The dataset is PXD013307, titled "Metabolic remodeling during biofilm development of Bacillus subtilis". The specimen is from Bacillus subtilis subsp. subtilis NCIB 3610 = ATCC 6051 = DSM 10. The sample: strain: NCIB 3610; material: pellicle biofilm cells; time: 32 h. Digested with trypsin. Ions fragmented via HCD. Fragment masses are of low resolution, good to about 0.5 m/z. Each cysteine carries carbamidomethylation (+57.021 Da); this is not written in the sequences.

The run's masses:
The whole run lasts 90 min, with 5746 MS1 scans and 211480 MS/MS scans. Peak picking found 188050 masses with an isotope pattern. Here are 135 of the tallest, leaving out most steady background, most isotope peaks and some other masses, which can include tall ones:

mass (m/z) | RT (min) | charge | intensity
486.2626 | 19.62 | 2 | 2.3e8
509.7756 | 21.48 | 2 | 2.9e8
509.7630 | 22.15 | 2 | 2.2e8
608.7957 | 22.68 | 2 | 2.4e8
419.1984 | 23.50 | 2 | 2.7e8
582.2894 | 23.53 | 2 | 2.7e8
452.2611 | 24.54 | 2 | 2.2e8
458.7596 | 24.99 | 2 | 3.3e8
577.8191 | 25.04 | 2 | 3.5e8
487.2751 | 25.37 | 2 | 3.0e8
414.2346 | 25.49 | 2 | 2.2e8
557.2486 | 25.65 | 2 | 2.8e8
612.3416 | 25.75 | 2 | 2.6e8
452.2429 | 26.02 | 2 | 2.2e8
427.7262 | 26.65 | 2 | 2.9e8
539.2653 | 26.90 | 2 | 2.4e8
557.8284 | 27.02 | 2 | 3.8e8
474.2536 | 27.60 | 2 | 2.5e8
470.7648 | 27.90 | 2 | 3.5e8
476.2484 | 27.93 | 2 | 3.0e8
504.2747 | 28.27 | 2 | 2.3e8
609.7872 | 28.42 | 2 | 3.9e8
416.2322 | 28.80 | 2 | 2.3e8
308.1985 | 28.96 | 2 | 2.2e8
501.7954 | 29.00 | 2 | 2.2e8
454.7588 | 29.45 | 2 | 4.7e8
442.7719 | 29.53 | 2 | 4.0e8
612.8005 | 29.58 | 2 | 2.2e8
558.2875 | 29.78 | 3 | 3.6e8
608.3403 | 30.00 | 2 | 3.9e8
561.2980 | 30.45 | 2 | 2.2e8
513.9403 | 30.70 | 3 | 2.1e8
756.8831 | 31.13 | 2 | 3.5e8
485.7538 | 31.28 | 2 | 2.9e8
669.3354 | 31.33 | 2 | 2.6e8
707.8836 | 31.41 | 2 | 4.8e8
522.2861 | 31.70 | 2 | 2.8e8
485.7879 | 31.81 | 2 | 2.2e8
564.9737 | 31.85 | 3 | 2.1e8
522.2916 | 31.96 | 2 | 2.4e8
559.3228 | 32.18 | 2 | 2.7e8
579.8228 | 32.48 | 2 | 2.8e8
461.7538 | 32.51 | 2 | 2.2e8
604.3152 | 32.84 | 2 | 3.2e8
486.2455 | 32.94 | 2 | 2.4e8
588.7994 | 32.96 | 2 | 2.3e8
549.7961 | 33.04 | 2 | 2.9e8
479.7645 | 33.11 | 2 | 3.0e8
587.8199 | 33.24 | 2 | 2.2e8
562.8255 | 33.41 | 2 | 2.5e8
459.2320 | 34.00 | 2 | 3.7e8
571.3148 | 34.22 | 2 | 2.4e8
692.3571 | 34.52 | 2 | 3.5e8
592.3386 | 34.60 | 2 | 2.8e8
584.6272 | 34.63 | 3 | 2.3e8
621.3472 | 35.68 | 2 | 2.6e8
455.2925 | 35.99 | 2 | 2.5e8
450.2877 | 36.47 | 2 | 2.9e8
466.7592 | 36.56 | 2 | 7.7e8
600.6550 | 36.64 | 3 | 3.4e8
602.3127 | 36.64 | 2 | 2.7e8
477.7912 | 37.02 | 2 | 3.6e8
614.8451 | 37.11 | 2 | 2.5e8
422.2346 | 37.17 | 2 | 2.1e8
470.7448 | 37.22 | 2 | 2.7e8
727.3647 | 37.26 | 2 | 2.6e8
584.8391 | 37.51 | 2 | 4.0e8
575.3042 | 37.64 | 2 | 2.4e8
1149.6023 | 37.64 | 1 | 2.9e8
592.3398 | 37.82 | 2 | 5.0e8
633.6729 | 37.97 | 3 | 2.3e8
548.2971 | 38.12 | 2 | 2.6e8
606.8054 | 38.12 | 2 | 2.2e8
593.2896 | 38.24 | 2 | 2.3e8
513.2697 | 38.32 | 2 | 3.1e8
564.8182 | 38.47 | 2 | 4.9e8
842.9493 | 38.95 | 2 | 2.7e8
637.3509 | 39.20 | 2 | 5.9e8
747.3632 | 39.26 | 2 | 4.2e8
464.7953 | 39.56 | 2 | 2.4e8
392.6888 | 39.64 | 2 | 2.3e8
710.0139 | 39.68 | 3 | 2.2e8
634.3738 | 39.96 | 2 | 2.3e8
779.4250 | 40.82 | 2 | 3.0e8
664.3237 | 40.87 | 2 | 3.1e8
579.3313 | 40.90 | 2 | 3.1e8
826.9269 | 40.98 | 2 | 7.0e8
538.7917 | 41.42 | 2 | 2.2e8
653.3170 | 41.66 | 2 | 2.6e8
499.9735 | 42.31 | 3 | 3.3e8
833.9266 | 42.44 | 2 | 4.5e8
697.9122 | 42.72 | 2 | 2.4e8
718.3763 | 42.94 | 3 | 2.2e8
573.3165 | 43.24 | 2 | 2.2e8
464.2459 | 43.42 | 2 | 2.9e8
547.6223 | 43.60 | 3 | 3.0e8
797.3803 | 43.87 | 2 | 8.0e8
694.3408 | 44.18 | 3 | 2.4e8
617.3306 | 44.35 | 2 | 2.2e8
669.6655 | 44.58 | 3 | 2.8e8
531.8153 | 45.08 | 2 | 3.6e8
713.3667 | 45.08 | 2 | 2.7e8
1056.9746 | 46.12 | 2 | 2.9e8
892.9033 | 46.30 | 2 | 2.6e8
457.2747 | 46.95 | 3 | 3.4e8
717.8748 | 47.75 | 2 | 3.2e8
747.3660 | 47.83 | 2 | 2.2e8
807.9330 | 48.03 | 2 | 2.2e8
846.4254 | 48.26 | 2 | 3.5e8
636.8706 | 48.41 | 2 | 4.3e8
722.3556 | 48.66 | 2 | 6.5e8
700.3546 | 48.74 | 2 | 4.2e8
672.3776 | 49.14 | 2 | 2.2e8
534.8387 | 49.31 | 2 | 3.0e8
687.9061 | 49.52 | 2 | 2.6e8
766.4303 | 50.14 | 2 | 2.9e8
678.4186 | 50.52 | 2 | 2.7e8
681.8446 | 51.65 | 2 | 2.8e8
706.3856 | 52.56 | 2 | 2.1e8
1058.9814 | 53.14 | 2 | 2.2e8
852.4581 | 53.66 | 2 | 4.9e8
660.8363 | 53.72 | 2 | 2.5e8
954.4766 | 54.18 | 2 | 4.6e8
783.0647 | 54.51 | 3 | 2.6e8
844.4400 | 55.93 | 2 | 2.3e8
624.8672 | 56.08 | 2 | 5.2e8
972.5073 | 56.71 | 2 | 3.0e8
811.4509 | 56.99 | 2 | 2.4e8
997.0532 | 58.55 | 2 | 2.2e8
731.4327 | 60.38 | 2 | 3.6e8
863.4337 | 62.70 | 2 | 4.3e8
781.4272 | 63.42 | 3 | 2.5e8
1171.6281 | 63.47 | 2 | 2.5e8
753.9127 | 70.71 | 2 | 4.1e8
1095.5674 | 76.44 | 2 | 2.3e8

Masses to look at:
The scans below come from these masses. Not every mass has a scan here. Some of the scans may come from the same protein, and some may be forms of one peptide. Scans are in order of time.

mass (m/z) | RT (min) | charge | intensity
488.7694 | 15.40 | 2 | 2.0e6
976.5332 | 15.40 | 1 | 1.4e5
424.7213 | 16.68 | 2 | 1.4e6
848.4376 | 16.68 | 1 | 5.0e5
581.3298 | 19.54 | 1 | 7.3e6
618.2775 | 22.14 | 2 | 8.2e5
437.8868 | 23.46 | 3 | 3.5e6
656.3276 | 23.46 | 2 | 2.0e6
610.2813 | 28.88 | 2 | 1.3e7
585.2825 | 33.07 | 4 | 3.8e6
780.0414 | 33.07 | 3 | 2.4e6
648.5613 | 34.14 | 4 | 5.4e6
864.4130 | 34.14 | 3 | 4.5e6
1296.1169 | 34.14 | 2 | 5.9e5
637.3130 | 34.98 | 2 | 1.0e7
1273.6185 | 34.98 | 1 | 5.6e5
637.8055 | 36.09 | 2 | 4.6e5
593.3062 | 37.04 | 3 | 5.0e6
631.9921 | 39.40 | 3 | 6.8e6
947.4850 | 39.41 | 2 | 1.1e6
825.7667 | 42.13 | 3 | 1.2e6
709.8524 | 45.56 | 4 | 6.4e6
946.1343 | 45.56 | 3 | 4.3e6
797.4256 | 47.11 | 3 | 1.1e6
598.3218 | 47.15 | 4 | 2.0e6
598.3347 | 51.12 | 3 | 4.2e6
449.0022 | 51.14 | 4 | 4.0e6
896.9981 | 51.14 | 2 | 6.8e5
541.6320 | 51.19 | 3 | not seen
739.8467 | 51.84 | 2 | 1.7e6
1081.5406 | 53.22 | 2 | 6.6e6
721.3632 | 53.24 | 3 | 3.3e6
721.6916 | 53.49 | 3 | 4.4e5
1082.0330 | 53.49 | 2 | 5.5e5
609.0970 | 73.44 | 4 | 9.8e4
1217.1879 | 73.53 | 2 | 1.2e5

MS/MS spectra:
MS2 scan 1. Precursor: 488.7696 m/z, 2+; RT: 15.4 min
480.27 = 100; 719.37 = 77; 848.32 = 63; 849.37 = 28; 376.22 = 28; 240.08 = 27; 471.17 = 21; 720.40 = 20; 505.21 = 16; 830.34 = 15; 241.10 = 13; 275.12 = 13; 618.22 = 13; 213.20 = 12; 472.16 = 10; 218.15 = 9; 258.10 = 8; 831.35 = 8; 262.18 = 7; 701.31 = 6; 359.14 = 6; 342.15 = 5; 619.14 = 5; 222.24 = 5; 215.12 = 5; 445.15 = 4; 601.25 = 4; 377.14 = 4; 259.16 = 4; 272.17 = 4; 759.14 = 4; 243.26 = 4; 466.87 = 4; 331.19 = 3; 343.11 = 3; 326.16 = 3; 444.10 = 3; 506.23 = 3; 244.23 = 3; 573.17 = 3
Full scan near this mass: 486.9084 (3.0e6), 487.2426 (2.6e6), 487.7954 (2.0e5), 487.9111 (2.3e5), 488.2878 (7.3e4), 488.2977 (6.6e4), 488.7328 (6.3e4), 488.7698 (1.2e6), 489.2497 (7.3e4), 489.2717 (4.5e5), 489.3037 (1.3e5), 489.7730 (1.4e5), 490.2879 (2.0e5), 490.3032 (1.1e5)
ID: KETIETGAK
Estimated confidence: secure, 99%
Labelled peaks: {"218.15": "y2 +AK", "275.12": "y3 +G", "376.22": "y4 +T", "505.21": "y5 +E", "618.22": "y6 +I", "719.37": "y7 +T", "848.32": "y8 +E", "258.10": "b2 +KE", "830.34": "b8", "701.31": "y7-H2O", "240.08": "b2-H2O", "342.15": "b3-NH3", "331.19": "a3", "377.14": "y4 M+1", "506.23": "y5 M+1", "619.14": "y6 M+1", "720.40": "y7 M+1", "849.37": "y8 M+1"}

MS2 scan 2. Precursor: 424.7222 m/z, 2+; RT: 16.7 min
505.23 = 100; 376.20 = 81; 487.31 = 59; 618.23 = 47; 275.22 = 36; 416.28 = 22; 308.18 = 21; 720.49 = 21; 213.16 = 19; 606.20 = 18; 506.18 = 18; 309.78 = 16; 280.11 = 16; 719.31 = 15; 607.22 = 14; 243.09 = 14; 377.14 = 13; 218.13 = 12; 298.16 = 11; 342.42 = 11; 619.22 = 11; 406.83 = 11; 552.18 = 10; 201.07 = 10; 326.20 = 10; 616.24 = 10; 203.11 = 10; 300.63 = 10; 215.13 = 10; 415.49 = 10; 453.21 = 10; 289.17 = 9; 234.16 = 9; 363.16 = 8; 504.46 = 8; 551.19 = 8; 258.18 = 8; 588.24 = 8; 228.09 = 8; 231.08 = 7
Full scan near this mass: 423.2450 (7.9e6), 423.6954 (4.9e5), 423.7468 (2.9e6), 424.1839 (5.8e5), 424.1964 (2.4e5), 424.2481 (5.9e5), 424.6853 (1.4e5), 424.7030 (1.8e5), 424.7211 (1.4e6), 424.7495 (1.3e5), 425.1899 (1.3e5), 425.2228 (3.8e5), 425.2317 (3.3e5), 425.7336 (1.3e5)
Relative to scan 1, the neutral mass is about 128.09 Da lighter. Recurring here: scan 1's y2, y3, y4, y5, y6 and y7.
ID: ETIETGAK
Estimated confidence: secure, 99%
Labelled peaks: {"218.13": "y2 +AK", "275.22": "y3 +G", "376.20": "y4 +T", "505.23": "y5 +E", "618.23": "y6 +I", "309.78": "y6^2+", "719.31": "y7 +T", "231.08": "b2 +ET", "201.07": "y2-NH3", "258.18": "y3-NH3", "213.16": "b2-H2O", "326.20": "b3-H2O", "203.11": "a2", "377.14": "y4 M+1", "506.18": "y5 M+1", "619.22": "y6 M+1"}

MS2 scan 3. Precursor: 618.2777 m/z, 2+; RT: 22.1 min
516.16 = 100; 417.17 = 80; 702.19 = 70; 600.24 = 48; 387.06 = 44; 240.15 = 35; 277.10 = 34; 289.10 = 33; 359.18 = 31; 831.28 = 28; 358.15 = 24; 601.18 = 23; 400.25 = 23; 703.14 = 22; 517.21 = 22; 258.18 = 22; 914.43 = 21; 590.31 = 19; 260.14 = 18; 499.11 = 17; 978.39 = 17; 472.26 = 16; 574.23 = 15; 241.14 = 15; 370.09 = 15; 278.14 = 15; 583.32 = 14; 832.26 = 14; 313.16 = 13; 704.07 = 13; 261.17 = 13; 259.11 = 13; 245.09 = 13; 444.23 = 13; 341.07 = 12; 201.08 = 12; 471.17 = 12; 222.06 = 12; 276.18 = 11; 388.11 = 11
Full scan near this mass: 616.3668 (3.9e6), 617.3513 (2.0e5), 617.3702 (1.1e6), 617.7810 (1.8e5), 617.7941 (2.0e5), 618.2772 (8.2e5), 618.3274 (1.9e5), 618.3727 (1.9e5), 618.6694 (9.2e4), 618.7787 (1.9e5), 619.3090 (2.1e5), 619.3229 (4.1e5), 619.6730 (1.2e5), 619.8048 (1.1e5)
ID: EQM(+15.99)EWVQNR
Estimated confidence: secure, 99%
Labelled peaks: {"289.10": "y2 +NR", "417.17": "y3 +Q", "516.16": "y4 +V", "702.19": "y5 +W", "831.28": "y6 +E", "978.39": "y7 +M(+15.99)", "258.18": "b2 +EQ", "499.11": "y4-NH3", "240.15": "b2-H2O", "387.06": "b3-H2O", "517.21": "y4 M+1", "703.14": "y5 M+1", "832.26": "y6 M+1"}

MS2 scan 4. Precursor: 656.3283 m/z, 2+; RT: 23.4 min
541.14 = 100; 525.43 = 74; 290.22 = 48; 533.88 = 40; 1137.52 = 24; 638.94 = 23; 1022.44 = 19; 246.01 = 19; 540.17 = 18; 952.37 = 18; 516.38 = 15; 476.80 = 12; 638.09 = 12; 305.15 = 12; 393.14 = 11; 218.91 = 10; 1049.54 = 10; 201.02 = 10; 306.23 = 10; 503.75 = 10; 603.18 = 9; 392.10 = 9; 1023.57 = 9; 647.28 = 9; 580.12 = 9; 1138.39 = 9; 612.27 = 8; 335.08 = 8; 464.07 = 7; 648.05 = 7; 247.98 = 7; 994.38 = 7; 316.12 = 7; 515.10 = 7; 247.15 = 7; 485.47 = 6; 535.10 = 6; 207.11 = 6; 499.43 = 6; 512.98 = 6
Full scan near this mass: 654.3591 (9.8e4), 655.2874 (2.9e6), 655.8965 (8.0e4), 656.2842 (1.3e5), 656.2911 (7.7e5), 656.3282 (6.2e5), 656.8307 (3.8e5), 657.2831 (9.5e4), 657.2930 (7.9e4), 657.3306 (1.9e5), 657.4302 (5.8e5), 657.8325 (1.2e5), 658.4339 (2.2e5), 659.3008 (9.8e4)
ID: MNPPLRSPEDR
Estimated confidence: secure, 99%
Labelled peaks: {"290.22": "y2 +DR", "516.38": "y4 +PE", "603.18": "y5 +S", "485.47": "y8^2+ +PLR", "533.88": "y9^2+ +P", "246.01": "b2 +MN", "1022.44": "b9", "1137.52": "b10 +D", "952.37": "y8-NH3", "1049.54": "y9-NH3", "994.38": "a9", "647.28": "precursor-H2O^2+", "1023.57": "b9 M+1", "1138.39": "b10 M+1"}

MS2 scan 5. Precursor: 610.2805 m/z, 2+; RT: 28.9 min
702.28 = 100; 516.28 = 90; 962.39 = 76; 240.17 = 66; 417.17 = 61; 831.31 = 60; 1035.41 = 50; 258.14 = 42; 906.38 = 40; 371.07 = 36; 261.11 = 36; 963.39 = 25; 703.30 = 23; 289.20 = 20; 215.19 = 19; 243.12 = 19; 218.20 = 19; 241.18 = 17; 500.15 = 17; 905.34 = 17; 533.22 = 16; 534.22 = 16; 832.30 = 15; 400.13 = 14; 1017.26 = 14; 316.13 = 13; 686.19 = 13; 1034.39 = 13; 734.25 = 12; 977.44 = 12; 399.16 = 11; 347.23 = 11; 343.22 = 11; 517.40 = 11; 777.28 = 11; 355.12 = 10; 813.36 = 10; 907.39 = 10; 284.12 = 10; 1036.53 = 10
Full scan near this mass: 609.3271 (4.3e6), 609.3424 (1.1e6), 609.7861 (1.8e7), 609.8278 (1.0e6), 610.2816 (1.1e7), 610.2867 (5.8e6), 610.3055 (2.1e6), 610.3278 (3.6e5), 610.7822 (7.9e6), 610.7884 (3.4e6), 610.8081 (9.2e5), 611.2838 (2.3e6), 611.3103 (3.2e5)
Relative to scan 3, this peptide measures about 15.99 Da lighter. Recurring here: scan 3's b2, y2, y3, y4, y5 and y6. Moved by the same mass: that scan's y7 to 962.39.
ID: EQMEWVQNR
Estimated confidence: secure, 99%
Labelled peaks: {"289.20": "y2 +NR", "417.17": "y3 +Q", "516.28": "y4 +V", "702.28": "y5 +W", "831.31": "y6 +E", "962.39": "y7 +M", "258.14": "b2 +EQ", "399.16": "y3-H2O", "400.13": "y3-NH3", "813.36": "y6-H2O", "371.07": "b3-H2O", "500.15": "b4-H2O", "686.19": "b5-H2O", "517.40": "y4 M+1", "703.30": "y5 M+1", "832.30": "y6 M+1", "963.39": "y7 M+1"}

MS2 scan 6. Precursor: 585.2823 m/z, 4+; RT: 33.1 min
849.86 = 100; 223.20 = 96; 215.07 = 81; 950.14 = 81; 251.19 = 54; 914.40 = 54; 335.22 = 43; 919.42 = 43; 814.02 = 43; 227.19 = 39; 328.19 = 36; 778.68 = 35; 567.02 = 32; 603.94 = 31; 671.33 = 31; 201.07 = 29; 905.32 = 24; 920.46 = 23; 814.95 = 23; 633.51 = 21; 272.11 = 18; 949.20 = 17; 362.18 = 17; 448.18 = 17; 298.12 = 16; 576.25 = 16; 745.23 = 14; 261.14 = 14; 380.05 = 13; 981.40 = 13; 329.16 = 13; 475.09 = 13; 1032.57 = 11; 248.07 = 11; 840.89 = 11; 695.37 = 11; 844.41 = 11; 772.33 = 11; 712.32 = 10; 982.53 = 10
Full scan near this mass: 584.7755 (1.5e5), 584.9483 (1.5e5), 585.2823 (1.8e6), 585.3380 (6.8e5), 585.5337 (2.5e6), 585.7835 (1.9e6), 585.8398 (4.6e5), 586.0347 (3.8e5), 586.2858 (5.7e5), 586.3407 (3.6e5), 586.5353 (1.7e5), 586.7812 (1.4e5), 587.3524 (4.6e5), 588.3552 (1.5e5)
ID: DVLLAEAANCHYHVCHISTK
Estimated confidence: secure, 99%
Labelled peaks: {"248.07": "y2 +TK", "335.22": "y3 +S", "448.18": "y4 +I", "745.23": "y6 +CH", "844.41": "y7 +V", "981.40": "y8 +H", "778.68": "y12^2+", "814.02": "y13^2+ +A", "849.86": "y14^2+ +A", "567.02": "y14^3+", "914.40": "y15^2+ +E", "633.51": "y16^3+ +A", "671.33": "y17^3+ +L", "215.07": "b2 +DV", "328.19": "b3 +L", "712.32": "b7", "982.53": "y8 M+1"}

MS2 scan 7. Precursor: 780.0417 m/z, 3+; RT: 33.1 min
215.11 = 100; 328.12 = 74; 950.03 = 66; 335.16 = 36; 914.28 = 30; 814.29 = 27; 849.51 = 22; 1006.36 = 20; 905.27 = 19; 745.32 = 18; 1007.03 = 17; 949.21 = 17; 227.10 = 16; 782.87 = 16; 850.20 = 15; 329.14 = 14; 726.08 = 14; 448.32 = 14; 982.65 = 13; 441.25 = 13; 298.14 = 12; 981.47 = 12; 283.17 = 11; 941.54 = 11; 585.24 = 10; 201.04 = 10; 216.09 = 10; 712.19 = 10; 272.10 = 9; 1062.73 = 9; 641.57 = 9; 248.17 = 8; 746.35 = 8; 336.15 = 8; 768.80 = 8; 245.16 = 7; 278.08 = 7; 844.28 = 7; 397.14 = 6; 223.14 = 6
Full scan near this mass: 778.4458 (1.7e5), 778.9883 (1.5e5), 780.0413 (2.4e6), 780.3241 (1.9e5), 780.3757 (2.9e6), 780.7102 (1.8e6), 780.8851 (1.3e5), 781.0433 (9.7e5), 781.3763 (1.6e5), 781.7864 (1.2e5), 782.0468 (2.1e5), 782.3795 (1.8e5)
The same neutral mass as scan 6, in a different charge state and at about the same time. Recurring here: scan 6's y3, y4, y6, y7, y8, y13^2+, y14^2+ and y15^2+.
ID: DVLLAEAANCHYHVCHISTK
Estimated confidence: secure, 99%
Labelled peaks: {"248.17": "y2 +TK", "335.16": "y3 +S", "448.32": "y4 +I", "585.24": "y5 +H", "745.32": "y6 +C", "844.28": "y7 +V", "981.47": "y8 +H", "641.57": "y10^2+ +HY", "814.29": "y13^2+ +ANC", "849.51": "y14^2+ +A", "914.28": "y15^2+ +E", "949.21": "y16^2+ +A", "1006.36": "y17^2+ +L", "1062.73": "y18^2+ +L", "215.11": "b2 +DV", "328.12": "b3 +L", "441.25": "b4 +L", "746.35": "y6 M+1"}

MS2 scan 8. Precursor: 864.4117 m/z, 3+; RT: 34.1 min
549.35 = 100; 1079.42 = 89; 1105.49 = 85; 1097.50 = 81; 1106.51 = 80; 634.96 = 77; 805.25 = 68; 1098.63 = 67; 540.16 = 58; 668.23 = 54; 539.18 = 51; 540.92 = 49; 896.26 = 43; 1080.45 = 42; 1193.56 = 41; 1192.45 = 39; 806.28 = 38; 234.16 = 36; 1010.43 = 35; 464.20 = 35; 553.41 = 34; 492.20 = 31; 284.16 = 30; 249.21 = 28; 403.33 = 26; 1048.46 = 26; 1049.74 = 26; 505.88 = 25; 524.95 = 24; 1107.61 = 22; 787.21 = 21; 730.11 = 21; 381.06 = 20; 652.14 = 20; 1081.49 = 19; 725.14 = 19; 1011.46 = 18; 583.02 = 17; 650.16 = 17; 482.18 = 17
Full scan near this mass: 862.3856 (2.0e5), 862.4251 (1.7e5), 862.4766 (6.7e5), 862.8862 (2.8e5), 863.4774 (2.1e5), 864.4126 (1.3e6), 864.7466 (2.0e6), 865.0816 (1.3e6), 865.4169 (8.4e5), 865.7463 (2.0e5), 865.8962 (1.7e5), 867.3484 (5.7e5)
ID: AIVAHCEDNSLIYGGSVHEGTFSK
Estimated confidence: secure, 99%
Labelled peaks: {"234.16": "y2 +SK", "381.06": "y3 +F", "482.18": "y4 +T", "539.18": "y5 +G", "668.23": "y6 +E", "805.25": "y7 +H", "403.33": "y7^2+", "1048.46": "y10 +GSV", "524.95": "y10^2+", "1105.49": "y11 +G", "553.41": "y11^2+", "634.96": "y12^2+ +Y", "284.16": "b3 +AIV", "492.20": "b5 +AH", "652.14": "b6 +C", "896.26": "b8 +ED", "1010.43": "b9 +N", "505.88": "b9^2+", "1097.50": "b10 +S", "549.35": "b10^2+", "650.16": "y6-H2O", "1079.42": "b10-H2O", "1192.45": "b11-H2O", "806.28": "y7 M+1", "1011.46": "b9 M+1", "1080.45": "b10-H2O M+1", "1098.63": "b10 M+1"}

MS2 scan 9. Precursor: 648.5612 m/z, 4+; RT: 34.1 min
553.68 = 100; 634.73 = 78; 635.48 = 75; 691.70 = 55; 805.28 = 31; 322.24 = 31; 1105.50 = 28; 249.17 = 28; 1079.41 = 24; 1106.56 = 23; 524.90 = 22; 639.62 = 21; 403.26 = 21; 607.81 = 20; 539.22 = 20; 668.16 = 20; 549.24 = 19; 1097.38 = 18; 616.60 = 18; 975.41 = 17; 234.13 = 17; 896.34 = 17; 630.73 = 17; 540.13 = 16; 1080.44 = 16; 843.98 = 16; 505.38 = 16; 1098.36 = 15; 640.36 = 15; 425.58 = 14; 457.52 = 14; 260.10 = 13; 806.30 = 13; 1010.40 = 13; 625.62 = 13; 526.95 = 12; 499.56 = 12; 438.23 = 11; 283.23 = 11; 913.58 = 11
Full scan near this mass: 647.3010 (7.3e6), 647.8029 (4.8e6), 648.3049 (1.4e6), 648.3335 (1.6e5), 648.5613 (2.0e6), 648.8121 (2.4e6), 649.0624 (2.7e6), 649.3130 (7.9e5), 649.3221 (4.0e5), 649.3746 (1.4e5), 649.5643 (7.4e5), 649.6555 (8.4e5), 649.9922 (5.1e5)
Same neutral mass as scan 8, at another charge and at about the same time. Shared peaks include that scan's y5, y6, y7, y7^2+, y10^2+, y11, y11^2+ and y12^2+.
ID: AIVAHCEDNSLIYGGSVHEGTFSK
Estimated confidence: secure, 99%
Labelled peaks: {"234.13": "y2 +SK", "539.22": "y5 +GTF", "668.16": "y6 +E", "805.28": "y7 +H", "403.26": "y7^2+", "524.90": "y10^2+ +GSV", "1105.50": "y11 +G", "553.68": "y11^2+", "634.73": "y12^2+ +Y", "691.70": "y13^2+ +I", "896.34": "b8", "1010.40": "b9 +N", "1097.38": "b10 +S", "549.24": "b10^2+", "1079.41": "b10-H2O", "806.30": "y7 M+1", "1080.44": "b10-H2O M+1", "1098.36": "b10 M+1", "1106.56": "y11 M+1"}

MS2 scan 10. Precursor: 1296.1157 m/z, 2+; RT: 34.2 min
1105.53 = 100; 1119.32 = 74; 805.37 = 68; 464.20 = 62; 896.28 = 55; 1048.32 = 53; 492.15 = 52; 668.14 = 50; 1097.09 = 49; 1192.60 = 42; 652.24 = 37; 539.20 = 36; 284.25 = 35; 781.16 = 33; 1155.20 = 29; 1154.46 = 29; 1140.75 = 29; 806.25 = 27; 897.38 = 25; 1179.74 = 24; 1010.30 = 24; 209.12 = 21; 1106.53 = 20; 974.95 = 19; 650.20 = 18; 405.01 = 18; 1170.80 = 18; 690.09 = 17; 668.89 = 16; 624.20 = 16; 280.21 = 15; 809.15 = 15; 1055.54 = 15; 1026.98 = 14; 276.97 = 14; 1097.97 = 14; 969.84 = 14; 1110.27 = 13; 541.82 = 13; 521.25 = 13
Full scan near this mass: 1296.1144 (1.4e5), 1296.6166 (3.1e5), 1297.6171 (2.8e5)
Same neutral mass as scan 9, at another charge and at about the same time. The peaks in common include that scan's b8, b9, y5, y6, y7 and y11.
ID: AIVAHCEDNSLIYGGSVHEGTFSK
Estimated confidence: secure, 99%
Labelled peaks: {"539.20": "y5", "668.14": "y6 +E", "805.37": "y7 +H", "1048.32": "y10 +GSV", "1105.53": "y11 +G", "1119.32": "y20^2+", "1154.46": "y21^2+ +A", "284.25": "b3 +AIV", "492.15": "b5 +AH", "652.24": "b6 +C", "781.16": "b7 +E", "896.28": "b8 +D", "1010.30": "b9 +N", "1026.98": "b19^2+", "1055.54": "b20^2+ +G", "521.25": "y5-H2O", "650.20": "y6-H2O", "624.20": "a6", "464.20": "a5 or y4-H2O", "1097.09": "b10 or b21-H2O^2+", "806.25": "y7 M+1", "897.38": "b8 M+1", "1106.53": "y11 M+1"}

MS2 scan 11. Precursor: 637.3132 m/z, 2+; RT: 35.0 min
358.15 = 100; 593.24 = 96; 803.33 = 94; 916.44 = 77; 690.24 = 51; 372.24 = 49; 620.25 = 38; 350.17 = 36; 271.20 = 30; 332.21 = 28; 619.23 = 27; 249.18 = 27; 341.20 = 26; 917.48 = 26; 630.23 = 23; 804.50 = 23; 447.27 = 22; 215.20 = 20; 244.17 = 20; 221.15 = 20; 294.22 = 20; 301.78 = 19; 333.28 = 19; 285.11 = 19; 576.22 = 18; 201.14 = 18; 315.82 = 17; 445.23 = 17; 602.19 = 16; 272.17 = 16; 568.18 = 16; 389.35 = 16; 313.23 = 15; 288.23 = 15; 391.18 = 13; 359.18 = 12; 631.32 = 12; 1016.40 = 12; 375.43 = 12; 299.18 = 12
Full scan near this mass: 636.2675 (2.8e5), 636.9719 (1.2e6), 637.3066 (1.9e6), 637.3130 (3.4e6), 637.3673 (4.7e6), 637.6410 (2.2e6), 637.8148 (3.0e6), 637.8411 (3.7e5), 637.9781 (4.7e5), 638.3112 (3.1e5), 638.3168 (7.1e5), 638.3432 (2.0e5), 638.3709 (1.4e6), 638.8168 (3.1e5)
ID: NGWILNENGEK
Estimated confidence: secure, 99%
Labelled peaks: {"447.27": "y4", "576.22": "y5 +E", "690.24": "y6 +N", "803.33": "y7 +L", "916.44": "y8 +I", "358.15": "b3 +NGW", "341.20": "b3-NH3", "359.18": "b3 M+1", "804.50": "y7 M+1", "917.48": "y8 M+1"}

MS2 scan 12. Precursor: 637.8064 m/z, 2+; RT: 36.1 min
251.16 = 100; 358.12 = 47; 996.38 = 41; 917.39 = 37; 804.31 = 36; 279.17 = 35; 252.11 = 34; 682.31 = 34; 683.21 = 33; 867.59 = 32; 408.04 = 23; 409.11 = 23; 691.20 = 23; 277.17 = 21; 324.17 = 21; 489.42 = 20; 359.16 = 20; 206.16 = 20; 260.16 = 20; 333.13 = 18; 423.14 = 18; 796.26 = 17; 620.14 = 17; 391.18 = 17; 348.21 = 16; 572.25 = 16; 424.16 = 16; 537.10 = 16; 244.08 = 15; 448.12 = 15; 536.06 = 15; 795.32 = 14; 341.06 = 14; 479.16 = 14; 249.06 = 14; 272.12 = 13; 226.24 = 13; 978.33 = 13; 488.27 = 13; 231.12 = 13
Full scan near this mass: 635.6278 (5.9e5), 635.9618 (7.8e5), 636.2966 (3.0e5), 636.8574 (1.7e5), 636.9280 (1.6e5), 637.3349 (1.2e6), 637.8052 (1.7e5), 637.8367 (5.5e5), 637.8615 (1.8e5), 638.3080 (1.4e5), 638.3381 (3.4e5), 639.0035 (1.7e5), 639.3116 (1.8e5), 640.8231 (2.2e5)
ID: NGWILNEN(+0.98)GEK
Estimated confidence: probable, 90%
Labelled peaks: {"333.13": "y3 +GEK", "448.12": "y4 +N(+0.98)", "691.20": "y6 +NE", "804.31": "y7 +L", "917.39": "y8 +I", "358.12": "b3 +NGW", "341.06": "b3-NH3"}

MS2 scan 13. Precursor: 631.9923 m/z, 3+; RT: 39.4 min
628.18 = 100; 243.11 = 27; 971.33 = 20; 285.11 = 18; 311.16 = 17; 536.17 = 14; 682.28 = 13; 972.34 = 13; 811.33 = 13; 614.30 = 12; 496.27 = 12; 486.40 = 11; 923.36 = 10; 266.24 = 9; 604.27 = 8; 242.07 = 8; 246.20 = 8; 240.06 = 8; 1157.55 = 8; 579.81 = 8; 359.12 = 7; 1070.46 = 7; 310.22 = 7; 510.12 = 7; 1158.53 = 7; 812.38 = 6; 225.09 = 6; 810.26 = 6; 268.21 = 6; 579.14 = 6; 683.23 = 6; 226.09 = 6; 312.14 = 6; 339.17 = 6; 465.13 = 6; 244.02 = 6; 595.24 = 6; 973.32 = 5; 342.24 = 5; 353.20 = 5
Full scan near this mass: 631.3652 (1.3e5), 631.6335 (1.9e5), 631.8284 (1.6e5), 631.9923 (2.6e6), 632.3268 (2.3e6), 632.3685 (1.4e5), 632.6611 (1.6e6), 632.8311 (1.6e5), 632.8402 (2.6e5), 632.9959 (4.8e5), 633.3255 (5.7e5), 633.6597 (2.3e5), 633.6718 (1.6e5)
ID: ANGLNGIPSVCESVHIAR
Estimated confidence: secure, 99%
Labelled peaks: {"246.20": "y2 +AR", "359.12": "y3 +I", "496.27": "y4 +H", "595.24": "y5 +V", "682.28": "y6 +S", "811.33": "y7 +E", "971.33": "y8 +C", "486.40": "y8^2+", "1070.46": "y9 +V", "536.17": "y9^2+", "1157.55": "y10 +S", "579.14": "y10^2+", "628.18": "y11^2+ +P", "243.11": "b3 +ANG", "923.36": "b10", "225.09": "b3-H2O", "339.17": "b4-NH3", "510.12": "b6-NH3", "683.23": "y6 M+1", "812.38": "y7 M+1", "972.34": "y8 M+1", "1158.53": "y10 M+1"}

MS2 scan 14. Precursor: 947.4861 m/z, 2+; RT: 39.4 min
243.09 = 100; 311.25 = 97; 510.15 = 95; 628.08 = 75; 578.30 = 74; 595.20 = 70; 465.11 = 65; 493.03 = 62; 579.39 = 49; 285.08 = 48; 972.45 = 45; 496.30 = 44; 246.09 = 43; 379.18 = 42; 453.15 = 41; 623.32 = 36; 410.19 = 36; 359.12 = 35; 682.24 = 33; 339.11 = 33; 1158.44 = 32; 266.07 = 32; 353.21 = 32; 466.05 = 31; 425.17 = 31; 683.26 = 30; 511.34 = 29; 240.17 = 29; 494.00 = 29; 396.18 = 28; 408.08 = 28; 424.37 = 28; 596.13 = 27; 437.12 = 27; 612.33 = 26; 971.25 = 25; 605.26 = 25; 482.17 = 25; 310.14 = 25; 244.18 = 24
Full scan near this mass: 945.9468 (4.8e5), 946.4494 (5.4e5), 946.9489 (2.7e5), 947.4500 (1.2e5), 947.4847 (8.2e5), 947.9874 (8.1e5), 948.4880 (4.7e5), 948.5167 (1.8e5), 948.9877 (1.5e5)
Same neutral mass as scan 13, in a different charge state and at about the same time. The peaks in common include scan 13's b3, y2, y3, y4, y5, y6, y8 and y11^2+.
ID: ANGLNGIPSVCESVHIAR
Estimated confidence: secure, 99%
Labelled peaks: {"246.09": "y2 +AR", "359.12": "y3 +I", "496.30": "y4 +H", "595.20": "y5 +V", "682.24": "y6 +S", "971.25": "y8 +CE", "628.08": "y11^2+ +PSV", "243.09": "b3 +ANG", "339.11": "b4-NH3", "453.15": "b5-NH3", "510.15": "b6-NH3", "623.32": "b7-NH3", "612.33": "a7", "511.34": "b6-NH3 M+1", "596.13": "y5 M+1"}

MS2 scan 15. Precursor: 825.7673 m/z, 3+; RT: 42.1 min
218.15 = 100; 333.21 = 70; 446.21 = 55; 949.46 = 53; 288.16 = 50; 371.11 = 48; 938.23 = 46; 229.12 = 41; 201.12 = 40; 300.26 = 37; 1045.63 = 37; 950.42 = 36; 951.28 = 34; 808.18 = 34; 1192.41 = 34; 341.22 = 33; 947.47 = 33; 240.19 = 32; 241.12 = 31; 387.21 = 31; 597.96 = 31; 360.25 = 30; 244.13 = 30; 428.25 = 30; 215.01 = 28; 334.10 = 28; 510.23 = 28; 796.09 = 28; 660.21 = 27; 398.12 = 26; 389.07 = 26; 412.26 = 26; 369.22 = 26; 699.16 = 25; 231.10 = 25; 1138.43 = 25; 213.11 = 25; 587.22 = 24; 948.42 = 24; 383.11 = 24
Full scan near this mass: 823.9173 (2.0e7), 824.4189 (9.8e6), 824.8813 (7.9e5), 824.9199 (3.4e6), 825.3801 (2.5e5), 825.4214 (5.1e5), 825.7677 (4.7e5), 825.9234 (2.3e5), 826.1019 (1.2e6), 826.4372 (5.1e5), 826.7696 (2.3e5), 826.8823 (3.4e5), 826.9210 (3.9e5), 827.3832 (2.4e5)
ID: VTGETITAIGKLDATDNETVIDAK
Estimated confidence: probable, 90%
Labelled peaks: {"218.15": "y2 +AK", "333.21": "y3 +D", "446.21": "y4 +I", "938.23": "y18^2+", "1138.43": "y22^2+", "201.12": "b2 +VT", "387.21": "b4 +GE", "369.22": "b4-H2O"}

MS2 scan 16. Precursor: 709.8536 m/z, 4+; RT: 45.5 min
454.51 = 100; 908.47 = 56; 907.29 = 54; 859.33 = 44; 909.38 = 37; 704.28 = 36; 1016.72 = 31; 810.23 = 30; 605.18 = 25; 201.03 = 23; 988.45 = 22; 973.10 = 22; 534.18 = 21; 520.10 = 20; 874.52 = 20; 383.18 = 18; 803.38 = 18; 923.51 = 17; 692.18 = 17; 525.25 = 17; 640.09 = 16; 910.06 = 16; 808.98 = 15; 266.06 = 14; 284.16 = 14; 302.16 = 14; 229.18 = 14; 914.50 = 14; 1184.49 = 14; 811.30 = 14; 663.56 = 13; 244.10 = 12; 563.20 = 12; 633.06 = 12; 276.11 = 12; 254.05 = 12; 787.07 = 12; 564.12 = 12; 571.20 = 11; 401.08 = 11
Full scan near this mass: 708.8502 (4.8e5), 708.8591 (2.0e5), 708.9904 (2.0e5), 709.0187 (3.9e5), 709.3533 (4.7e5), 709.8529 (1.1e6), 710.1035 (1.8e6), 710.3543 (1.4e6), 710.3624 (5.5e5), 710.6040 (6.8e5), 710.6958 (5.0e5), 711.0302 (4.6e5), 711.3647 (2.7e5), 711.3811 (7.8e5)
ID: VTAEVSPHHLLLCDEDIPGLDTNYK
Estimated confidence: probable, 90%
Labelled peaks: {"525.25": "y4", "640.09": "y5 +D", "810.23": "y7 +GL", "907.29": "y8 +P", "454.51": "y8^2+", "201.03": "b2 +VT", "401.08": "b4 +AE", "1184.49": "b11", "787.07": "b14^2+ +LCD", "908.47": "b16^2+ +ED", "874.52": "y15-H2O^2+", "254.05": "b3-H2O", "244.10": "a3", "811.30": "y7 M+1"}

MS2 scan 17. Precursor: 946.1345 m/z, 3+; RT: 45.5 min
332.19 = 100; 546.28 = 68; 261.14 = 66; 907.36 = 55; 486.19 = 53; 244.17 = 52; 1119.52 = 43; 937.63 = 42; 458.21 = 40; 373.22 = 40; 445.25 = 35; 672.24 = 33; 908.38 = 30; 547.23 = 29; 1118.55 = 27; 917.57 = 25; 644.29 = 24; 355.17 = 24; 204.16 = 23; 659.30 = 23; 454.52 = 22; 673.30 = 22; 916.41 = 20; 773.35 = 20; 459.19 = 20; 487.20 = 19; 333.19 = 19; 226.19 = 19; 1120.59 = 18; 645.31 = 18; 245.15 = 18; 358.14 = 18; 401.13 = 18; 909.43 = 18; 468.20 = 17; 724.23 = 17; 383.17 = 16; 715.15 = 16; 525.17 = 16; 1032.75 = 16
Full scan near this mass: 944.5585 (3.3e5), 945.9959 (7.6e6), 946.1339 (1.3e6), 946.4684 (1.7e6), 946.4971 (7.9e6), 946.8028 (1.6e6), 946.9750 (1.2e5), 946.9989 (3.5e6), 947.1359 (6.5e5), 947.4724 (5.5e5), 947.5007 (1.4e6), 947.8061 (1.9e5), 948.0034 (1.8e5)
The same neutral mass as scan 16, at another charge and at about the same time. Recurring here: scan 16's b4, y4, y8 and y8^2+.
ID: VTAEVSPHHLLLCDEDIPGLDTNYK
Estimated confidence: uncertain, 60%
Labelled peaks: {"525.17": "y4", "907.36": "y8", "454.52": "y8^2+", "401.13": "b4", "644.29": "b17^3+", "1118.55": "y10-NH3", "383.17": "b4-H2O", "244.17": "a3", "908.38": "y8 M+1"}

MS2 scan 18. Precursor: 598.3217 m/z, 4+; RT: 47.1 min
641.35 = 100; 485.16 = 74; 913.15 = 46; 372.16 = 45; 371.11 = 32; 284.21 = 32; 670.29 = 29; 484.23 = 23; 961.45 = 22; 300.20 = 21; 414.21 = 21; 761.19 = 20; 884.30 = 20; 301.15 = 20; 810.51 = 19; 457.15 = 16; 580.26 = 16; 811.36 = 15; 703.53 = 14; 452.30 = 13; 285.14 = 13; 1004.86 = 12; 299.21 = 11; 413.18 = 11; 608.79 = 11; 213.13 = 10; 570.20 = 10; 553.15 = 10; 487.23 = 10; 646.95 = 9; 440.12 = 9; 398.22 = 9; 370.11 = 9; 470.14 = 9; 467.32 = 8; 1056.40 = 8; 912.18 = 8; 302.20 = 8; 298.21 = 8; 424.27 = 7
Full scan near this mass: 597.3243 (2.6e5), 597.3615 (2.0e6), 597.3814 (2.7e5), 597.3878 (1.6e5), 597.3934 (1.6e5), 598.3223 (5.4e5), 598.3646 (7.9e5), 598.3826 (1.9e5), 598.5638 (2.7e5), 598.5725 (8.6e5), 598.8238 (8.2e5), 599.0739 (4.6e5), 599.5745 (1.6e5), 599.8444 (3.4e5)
ID: GLLVSPGFVDLHVHFREPGGEK
Estimated confidence: secure, 99%
Labelled peaks: {"487.23": "y5", "1056.40": "y9", "646.95": "y11^2+ +HV", "703.53": "y12^2+ +L", "761.19": "y13^2+ +D", "884.30": "y15^2+ +FV", "608.79": "y16^3+ +G", "961.45": "y17^2+ +P", "641.35": "y17^3+", "1004.86": "y18^2+ +S", "670.29": "y18^3+", "284.21": "b3 +GLL", "372.16": "y4-H2O", "452.30": "b5-H2O", "470.14": "b5 or y5-NH3"}

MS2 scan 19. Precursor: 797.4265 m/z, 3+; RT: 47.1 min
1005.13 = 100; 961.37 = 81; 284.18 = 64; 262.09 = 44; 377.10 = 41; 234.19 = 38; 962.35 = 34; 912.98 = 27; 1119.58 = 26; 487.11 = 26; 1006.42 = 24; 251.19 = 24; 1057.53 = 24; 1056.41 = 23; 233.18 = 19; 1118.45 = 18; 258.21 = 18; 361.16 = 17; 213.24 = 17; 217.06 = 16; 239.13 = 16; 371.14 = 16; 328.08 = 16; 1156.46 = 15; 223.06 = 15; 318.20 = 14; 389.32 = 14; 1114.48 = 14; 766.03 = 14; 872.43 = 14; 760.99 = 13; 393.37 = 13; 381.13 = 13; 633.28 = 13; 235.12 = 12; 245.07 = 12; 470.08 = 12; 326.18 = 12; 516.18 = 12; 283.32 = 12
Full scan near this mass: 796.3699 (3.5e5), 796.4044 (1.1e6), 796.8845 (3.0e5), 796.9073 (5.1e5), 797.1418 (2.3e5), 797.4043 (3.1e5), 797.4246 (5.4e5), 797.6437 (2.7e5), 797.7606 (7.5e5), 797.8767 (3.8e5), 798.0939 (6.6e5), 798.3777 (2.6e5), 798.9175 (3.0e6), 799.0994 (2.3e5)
Same neutral mass as scan 18, at another charge and at about the same time. The peaks in common include scan 18's b3, y5, y9, y13^2+ and y17^2+.
ID: GLLVSPGFVDLHVHFREPGGEK
Estimated confidence: uncertain, 60%
Labelled peaks: {"487.11": "y5", "1056.41": "y9", "760.99": "y13^2+", "961.37": "y17^2+", "284.18": "b3 +GLL", "470.08": "b5 or y5-NH3"}

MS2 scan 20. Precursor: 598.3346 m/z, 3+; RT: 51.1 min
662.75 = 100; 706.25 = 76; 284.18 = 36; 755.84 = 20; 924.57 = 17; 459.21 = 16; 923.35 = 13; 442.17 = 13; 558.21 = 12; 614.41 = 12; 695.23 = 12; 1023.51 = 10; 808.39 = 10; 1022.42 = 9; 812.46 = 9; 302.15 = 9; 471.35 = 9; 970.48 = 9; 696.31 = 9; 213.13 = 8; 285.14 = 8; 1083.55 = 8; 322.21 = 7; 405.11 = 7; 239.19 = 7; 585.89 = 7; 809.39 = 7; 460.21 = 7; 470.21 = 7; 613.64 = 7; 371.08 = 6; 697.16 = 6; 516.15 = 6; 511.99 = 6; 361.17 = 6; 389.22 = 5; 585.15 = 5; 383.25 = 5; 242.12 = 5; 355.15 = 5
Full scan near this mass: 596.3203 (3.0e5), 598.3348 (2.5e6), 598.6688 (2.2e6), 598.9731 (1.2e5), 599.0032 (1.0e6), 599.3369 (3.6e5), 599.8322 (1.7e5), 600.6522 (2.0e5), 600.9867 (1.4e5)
Compared with scan 18, the neutral mass is about 597.28 Da lighter. The peaks in common include that scan's b3. Shifted by that mass, divided by the ion's charge: that scan's y9 to 459.21 (y3 here), y17^2+ to 662.75 (y11^2+ here), y18^2+ to 706.25 (y12^2+ here).
ID: GLLVSPGFVDLHVHFR
Estimated confidence: secure, 99%
Labelled peaks: {"322.21": "y2 +FR", "459.21": "y3 +H", "558.21": "y4 +V", "695.23": "y5 +H", "808.39": "y6 +L", "923.35": "y7 +D", "1022.42": "y8 +V", "511.99": "y8^2+", "585.15": "y9^2+ +F", "613.64": "y10^2+ +G", "662.75": "y11^2+ +P", "706.25": "y12^2+ +S", "755.84": "y13^2+ +V", "284.18": "b3 +GLL", "383.25": "b4 +V", "470.21": "b5 +S", "355.15": "a4", "460.21": "y3 M+1"}

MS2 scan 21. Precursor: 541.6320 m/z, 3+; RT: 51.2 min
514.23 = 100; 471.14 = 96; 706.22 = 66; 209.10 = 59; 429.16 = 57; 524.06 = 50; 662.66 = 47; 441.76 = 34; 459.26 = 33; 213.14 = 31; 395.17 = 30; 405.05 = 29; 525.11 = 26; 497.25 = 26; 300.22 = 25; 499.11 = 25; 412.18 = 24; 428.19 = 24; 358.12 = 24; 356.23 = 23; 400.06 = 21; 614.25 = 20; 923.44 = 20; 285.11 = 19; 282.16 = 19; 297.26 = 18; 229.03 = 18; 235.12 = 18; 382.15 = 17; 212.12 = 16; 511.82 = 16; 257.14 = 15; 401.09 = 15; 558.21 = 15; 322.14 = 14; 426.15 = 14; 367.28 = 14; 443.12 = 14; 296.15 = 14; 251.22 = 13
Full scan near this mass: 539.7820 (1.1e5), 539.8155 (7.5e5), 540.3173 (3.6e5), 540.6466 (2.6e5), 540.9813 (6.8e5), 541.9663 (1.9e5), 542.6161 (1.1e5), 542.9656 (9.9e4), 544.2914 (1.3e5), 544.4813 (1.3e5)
Against scan 20, this peptide measures about 170.11 Da lighter. The peaks in common include that scan's y2, y3, y4, y7, y8^2+, y11^2+ and y12^2+. Moved by the same mass: that scan's b4 to 213.14 (b2 here), b5 to 300.22 (b3 here).
ID: LVSPGFVDLHVHFR
Estimated confidence: secure, 99%
Labelled peaks: {"322.14": "y2 +FR", "459.26": "y3 +H", "558.21": "y4 +V", "923.44": "y7 +DLH", "511.82": "y8^2+ +V", "614.25": "y10^2+ +GF", "662.66": "y11^2+ +P", "706.22": "y12^2+ +S", "471.14": "y12^3+", "213.14": "b2 +LV", "300.22": "b3 +S", "282.16": "b3-H2O"}

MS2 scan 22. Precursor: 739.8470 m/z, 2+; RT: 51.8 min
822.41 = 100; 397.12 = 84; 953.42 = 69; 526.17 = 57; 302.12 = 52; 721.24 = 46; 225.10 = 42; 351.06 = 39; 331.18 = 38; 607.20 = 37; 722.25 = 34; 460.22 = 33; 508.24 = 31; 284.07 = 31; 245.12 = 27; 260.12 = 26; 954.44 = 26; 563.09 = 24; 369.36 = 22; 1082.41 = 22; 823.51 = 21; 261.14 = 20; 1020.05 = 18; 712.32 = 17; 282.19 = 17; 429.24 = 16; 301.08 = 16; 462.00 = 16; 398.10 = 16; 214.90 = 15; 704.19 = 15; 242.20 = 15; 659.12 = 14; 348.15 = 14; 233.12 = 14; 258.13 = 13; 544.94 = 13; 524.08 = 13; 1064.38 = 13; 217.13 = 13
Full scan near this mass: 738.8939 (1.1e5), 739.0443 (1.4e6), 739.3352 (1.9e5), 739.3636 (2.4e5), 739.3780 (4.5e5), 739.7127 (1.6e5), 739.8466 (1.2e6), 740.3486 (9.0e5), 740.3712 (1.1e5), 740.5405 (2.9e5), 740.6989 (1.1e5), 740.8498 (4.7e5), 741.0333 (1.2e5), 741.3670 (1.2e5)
ID: (-17.03)-QIGDEMTNFEALK
Estimated confidence: secure, 99%
Labelled peaks: {"260.12": "y2 +LK", "331.18": "y3 +A", "460.22": "y4 +E", "607.20": "y5 +F", "721.24": "y6 +N", "822.41": "y7 +T", "953.42": "y8 +M", "1082.41": "y9 +E", "225.10": "b2 +(-17.03)-QI", "282.19": "b3 +G", "397.12": "b4 +D", "526.17": "b5 +E", "242.20": "y2-H2O", "1064.38": "y9-H2O", "508.24": "b5-H2O", "398.10": "b4 M+1", "823.51": "y7 M+1", "954.44": "y8 M+1"}

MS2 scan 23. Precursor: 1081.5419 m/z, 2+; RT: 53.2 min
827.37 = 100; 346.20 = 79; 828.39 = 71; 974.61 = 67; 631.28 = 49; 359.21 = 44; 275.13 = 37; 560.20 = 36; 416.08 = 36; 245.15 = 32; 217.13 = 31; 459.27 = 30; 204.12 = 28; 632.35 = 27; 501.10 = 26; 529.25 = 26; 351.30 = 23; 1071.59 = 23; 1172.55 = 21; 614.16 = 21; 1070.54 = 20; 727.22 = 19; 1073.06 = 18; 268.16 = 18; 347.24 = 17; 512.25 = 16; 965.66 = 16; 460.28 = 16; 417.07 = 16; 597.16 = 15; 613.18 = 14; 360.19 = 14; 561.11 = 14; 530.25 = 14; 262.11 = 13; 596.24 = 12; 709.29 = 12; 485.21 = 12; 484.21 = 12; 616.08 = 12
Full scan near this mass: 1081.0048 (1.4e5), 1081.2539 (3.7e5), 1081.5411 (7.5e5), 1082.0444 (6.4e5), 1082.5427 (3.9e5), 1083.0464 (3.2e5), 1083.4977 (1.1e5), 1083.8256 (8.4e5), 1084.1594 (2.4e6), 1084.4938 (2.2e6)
ID: NTPFNGISCTGWPVATIAAGK
Estimated confidence: probable, 90%
Labelled peaks: {"204.12": "y2 +GK", "275.13": "y3 +A", "346.20": "y4 +A", "459.27": "y5 +I", "560.20": "y6 +T", "827.37": "y9 +PVA", "1070.54": "y11 +GW", "613.18": "b6-H2O", "614.16": "b6-NH3", "727.22": "b7-NH3", "631.28": "b6 or y7", "561.11": "y6 M+1"}

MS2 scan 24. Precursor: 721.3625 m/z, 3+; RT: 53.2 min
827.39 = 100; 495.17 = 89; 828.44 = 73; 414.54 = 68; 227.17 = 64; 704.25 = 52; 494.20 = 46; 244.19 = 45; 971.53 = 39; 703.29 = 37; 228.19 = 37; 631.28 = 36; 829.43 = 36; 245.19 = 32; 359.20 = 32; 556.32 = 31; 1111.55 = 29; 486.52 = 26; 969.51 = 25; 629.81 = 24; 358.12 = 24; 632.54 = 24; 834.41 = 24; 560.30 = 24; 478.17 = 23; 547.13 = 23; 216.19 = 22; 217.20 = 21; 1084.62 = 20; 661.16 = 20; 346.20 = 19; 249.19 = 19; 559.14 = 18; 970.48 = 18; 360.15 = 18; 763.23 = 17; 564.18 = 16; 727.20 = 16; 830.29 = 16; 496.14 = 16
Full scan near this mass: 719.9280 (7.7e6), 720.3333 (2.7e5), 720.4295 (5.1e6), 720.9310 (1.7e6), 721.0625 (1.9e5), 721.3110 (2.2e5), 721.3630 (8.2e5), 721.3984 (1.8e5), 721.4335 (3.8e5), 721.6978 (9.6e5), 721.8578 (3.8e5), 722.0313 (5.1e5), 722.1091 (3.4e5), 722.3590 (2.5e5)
Same neutral mass as scan 23, at another charge and at about the same time. Recurring here: scan 23's y4, y6 and y9.
ID: NTPFNGISCTGWPVATIAAGK
Estimated confidence: probable, 90%
Labelled peaks: {"346.20": "y4", "560.30": "y6 +TI", "827.39": "y9 +PVA", "414.54": "y9^2+", "216.19": "b2 +NT", "547.13": "b10^2+", "727.20": "b7-NH3", "631.28": "y7 or b6"}

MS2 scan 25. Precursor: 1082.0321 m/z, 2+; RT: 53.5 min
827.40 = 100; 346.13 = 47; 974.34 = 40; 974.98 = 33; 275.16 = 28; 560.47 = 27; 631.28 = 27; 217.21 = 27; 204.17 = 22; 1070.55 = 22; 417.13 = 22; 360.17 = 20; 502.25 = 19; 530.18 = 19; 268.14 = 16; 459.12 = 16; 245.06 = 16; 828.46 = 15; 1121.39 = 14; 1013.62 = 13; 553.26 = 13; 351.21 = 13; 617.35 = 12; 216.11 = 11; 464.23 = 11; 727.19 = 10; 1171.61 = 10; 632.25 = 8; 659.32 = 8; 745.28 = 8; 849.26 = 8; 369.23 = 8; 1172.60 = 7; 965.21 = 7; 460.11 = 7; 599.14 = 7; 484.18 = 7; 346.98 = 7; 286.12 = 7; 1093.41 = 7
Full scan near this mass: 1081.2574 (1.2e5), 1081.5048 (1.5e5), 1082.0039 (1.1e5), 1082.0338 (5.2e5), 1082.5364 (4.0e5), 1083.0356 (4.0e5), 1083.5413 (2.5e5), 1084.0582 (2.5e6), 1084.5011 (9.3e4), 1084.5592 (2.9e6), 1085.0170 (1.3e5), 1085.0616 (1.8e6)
Relative to scan 23, the neutral mass is about 0.98 Da heavier. Shared peaks include that scan's y2, y3, y4, y5, y6, y9 and y11.
ID: NTPFN(+0.98)GISCTGWPVATIAAGK
Estimated confidence: probable, 90%
Could also be: N(+0.98)TPFNGISCTGWPVATIAAGK [outside chance, 5%]
These differ only in where the modification sits.
Labelled peaks, taking the likeliest candidate: {"204.17": "y2 +GK", "275.16": "y3 +A", "346.13": "y4 +A", "459.12": "y5 +I", "560.47": "y6 +T", "631.28": "y7 +A", "827.40": "y9 +PV", "1013.62": "y10 +W", "1070.55": "y11 +G", "1171.61": "y12 +T", "974.98": "y19^2+", "216.11": "b2 +NT", "745.28": "b7", "1093.41": "b10 +SCT", "727.19": "b7-H2O", "828.46": "y9 M+1", "1172.60": "y12 M+1"}

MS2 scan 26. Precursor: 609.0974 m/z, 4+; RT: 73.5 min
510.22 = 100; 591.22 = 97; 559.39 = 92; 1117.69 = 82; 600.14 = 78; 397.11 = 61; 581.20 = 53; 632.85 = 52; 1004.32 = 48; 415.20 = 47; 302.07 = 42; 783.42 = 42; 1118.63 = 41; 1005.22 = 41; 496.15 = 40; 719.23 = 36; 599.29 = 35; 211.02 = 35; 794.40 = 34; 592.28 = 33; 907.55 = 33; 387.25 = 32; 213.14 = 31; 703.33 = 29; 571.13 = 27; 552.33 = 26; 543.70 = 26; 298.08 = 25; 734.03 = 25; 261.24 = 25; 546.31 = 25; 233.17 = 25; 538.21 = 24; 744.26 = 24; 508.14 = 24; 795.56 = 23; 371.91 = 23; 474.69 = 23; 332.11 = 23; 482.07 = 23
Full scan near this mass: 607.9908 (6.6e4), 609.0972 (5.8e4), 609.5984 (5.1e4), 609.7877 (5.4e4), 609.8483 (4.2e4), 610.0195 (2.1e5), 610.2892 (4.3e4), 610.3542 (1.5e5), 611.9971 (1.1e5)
ID: LAPFGIVGLETAFPLLYTHFVK
Estimated confidence: probable, 90%
Labelled peaks: {"794.40": "y6", "907.55": "y7 +L", "1117.69": "y9 +PL", "559.39": "y9^2+", "632.85": "y10^2+ +F", "719.23": "y12^2+ +TA", "783.42": "y13^2+ +E", "599.29": "b6", "1118.63": "y9 M+1"}

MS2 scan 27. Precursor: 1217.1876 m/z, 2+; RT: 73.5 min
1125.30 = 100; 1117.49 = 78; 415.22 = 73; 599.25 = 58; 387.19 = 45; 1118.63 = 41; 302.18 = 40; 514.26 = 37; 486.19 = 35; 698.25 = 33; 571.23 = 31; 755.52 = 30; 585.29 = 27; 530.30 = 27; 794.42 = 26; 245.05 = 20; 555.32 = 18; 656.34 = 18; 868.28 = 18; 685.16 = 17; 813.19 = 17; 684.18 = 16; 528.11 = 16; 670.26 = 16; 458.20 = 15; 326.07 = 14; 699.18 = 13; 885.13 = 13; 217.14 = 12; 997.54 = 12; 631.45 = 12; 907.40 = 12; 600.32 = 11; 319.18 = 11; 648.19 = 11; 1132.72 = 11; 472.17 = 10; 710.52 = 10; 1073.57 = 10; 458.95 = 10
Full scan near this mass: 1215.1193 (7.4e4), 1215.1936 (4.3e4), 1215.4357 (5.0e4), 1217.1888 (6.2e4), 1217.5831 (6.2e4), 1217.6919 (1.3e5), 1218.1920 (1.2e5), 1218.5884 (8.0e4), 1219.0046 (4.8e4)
The same neutral mass as scan 26, in a different charge state and at about the same time. The peaks in common include scan 26's b6, y6, y7 and y9.
ID: LAPFGIVGLETAFPLLYTHFVK
Estimated confidence: secure, 99%
Labelled peaks: {"530.30": "y4", "631.45": "y5 +T", "794.42": "y6 +Y", "907.40": "y7 +L", "1117.49": "y9 +PL", "1125.30": "y20^2+", "486.19": "b5", "599.25": "b6 +I", "698.25": "b7 +V", "755.52": "b8 +G", "997.54": "b10 +LE", "458.20": "a5", "571.23": "a6", "670.26": "a7", "868.28": "b9 or y15^2+", "600.32": "b6 M+1", "699.18": "b7 M+1", "1118.63": "y9 M+1"}

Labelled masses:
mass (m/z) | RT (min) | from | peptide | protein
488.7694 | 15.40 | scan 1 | KETIETGAK | pyrC
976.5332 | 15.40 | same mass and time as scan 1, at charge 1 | KETIETGAK | pyrC
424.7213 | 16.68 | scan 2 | ETIETGAK | pyrC
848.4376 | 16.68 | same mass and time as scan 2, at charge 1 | ETIETGAK | pyrC
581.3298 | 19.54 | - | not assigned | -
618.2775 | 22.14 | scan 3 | EQM(+15.99)EWVQNR | pyrC
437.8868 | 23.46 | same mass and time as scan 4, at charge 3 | MNPPLRSPEDR | pyrC
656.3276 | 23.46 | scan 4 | MNPPLRSPEDR | pyrC
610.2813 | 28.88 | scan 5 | EQMEWVQNR | pyrC
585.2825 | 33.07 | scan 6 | DVLLAEAANCHYHVCHISTK | pyrC
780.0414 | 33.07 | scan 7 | DVLLAEAANCHYHVCHISTK | pyrC
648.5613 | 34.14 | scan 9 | AIVAHCEDNSLIYGGSVHEGTFSK | pyrC
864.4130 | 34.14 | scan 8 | AIVAHCEDNSLIYGGSVHEGTFSK | pyrC
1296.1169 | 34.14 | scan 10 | AIVAHCEDNSLIYGGSVHEGTFSK | pyrC
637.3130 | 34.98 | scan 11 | NGWILNENGEK | pyrC
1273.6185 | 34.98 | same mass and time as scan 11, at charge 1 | NGWILNENGEK | pyrC
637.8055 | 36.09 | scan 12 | NGWILNEN(+0.98)GEK | pyrC
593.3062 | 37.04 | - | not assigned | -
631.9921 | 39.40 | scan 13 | ANGLNGIPSVCESVHIAR | pyrC
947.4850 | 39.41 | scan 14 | ANGLNGIPSVCESVHIAR | pyrC
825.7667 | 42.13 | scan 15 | VTGETITAIGKLDATDNETVIDAK | pyrC
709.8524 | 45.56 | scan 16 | VTAEVSPHHLLLCDEDIPGLDTNYK | pyrC
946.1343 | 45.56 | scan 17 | VTAEVSPHHLLLCDEDIPGLDTNYK (uncertain) | pyrC, if the peptide is right
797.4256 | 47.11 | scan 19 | GLLVSPGFVDLHVHFREPGGEK (uncertain) | pyrC, if the peptide is right
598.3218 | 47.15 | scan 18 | GLLVSPGFVDLHVHFREPGGEK | pyrC
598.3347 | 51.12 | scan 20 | GLLVSPGFVDLHVHFR | pyrC
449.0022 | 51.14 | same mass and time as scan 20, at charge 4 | GLLVSPGFVDLHVHFR | pyrC
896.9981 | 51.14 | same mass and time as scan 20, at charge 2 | GLLVSPGFVDLHVHFR | pyrC
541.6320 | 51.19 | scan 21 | LVSPGFVDLHVHFR | pyrC
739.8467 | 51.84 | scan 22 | (-17.03)-QIGDEMTNFEALK | pyrC
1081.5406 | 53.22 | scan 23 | NTPFNGISCTGWPVATIAAGK | pyrC
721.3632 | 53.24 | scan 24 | NTPFNGISCTGWPVATIAAGK | pyrC
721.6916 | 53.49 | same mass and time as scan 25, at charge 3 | NTPFN(+0.98)GISCTGWPVATIAAGK (site uncertain) | pyrC
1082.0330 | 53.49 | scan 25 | NTPFN(+0.98)GISCTGWPVATIAAGK (site uncertain) | pyrC
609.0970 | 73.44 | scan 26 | LAPFGIVGLETAFPLLYTHFVK | pyrC
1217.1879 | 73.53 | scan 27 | LAPFGIVGLETAFPLLYTHFVK | pyrC

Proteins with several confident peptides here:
- Scans 1, 2, 3, 4, 5, 6, 7, 8, 9, 10, 11, 12, 13, 14, 15, 16, 18, 20, 21, 22, 23, 24, 25, 26 and 27: 16 peptides of Dihydroorotase (pyrC, P25995). These scans cover residues 7-17, 24-78, 102-110, 129-141, 174-235, 251-286, 319-340 and 398-418 of its 428 residues. Scans 17 and 19 may belong here too.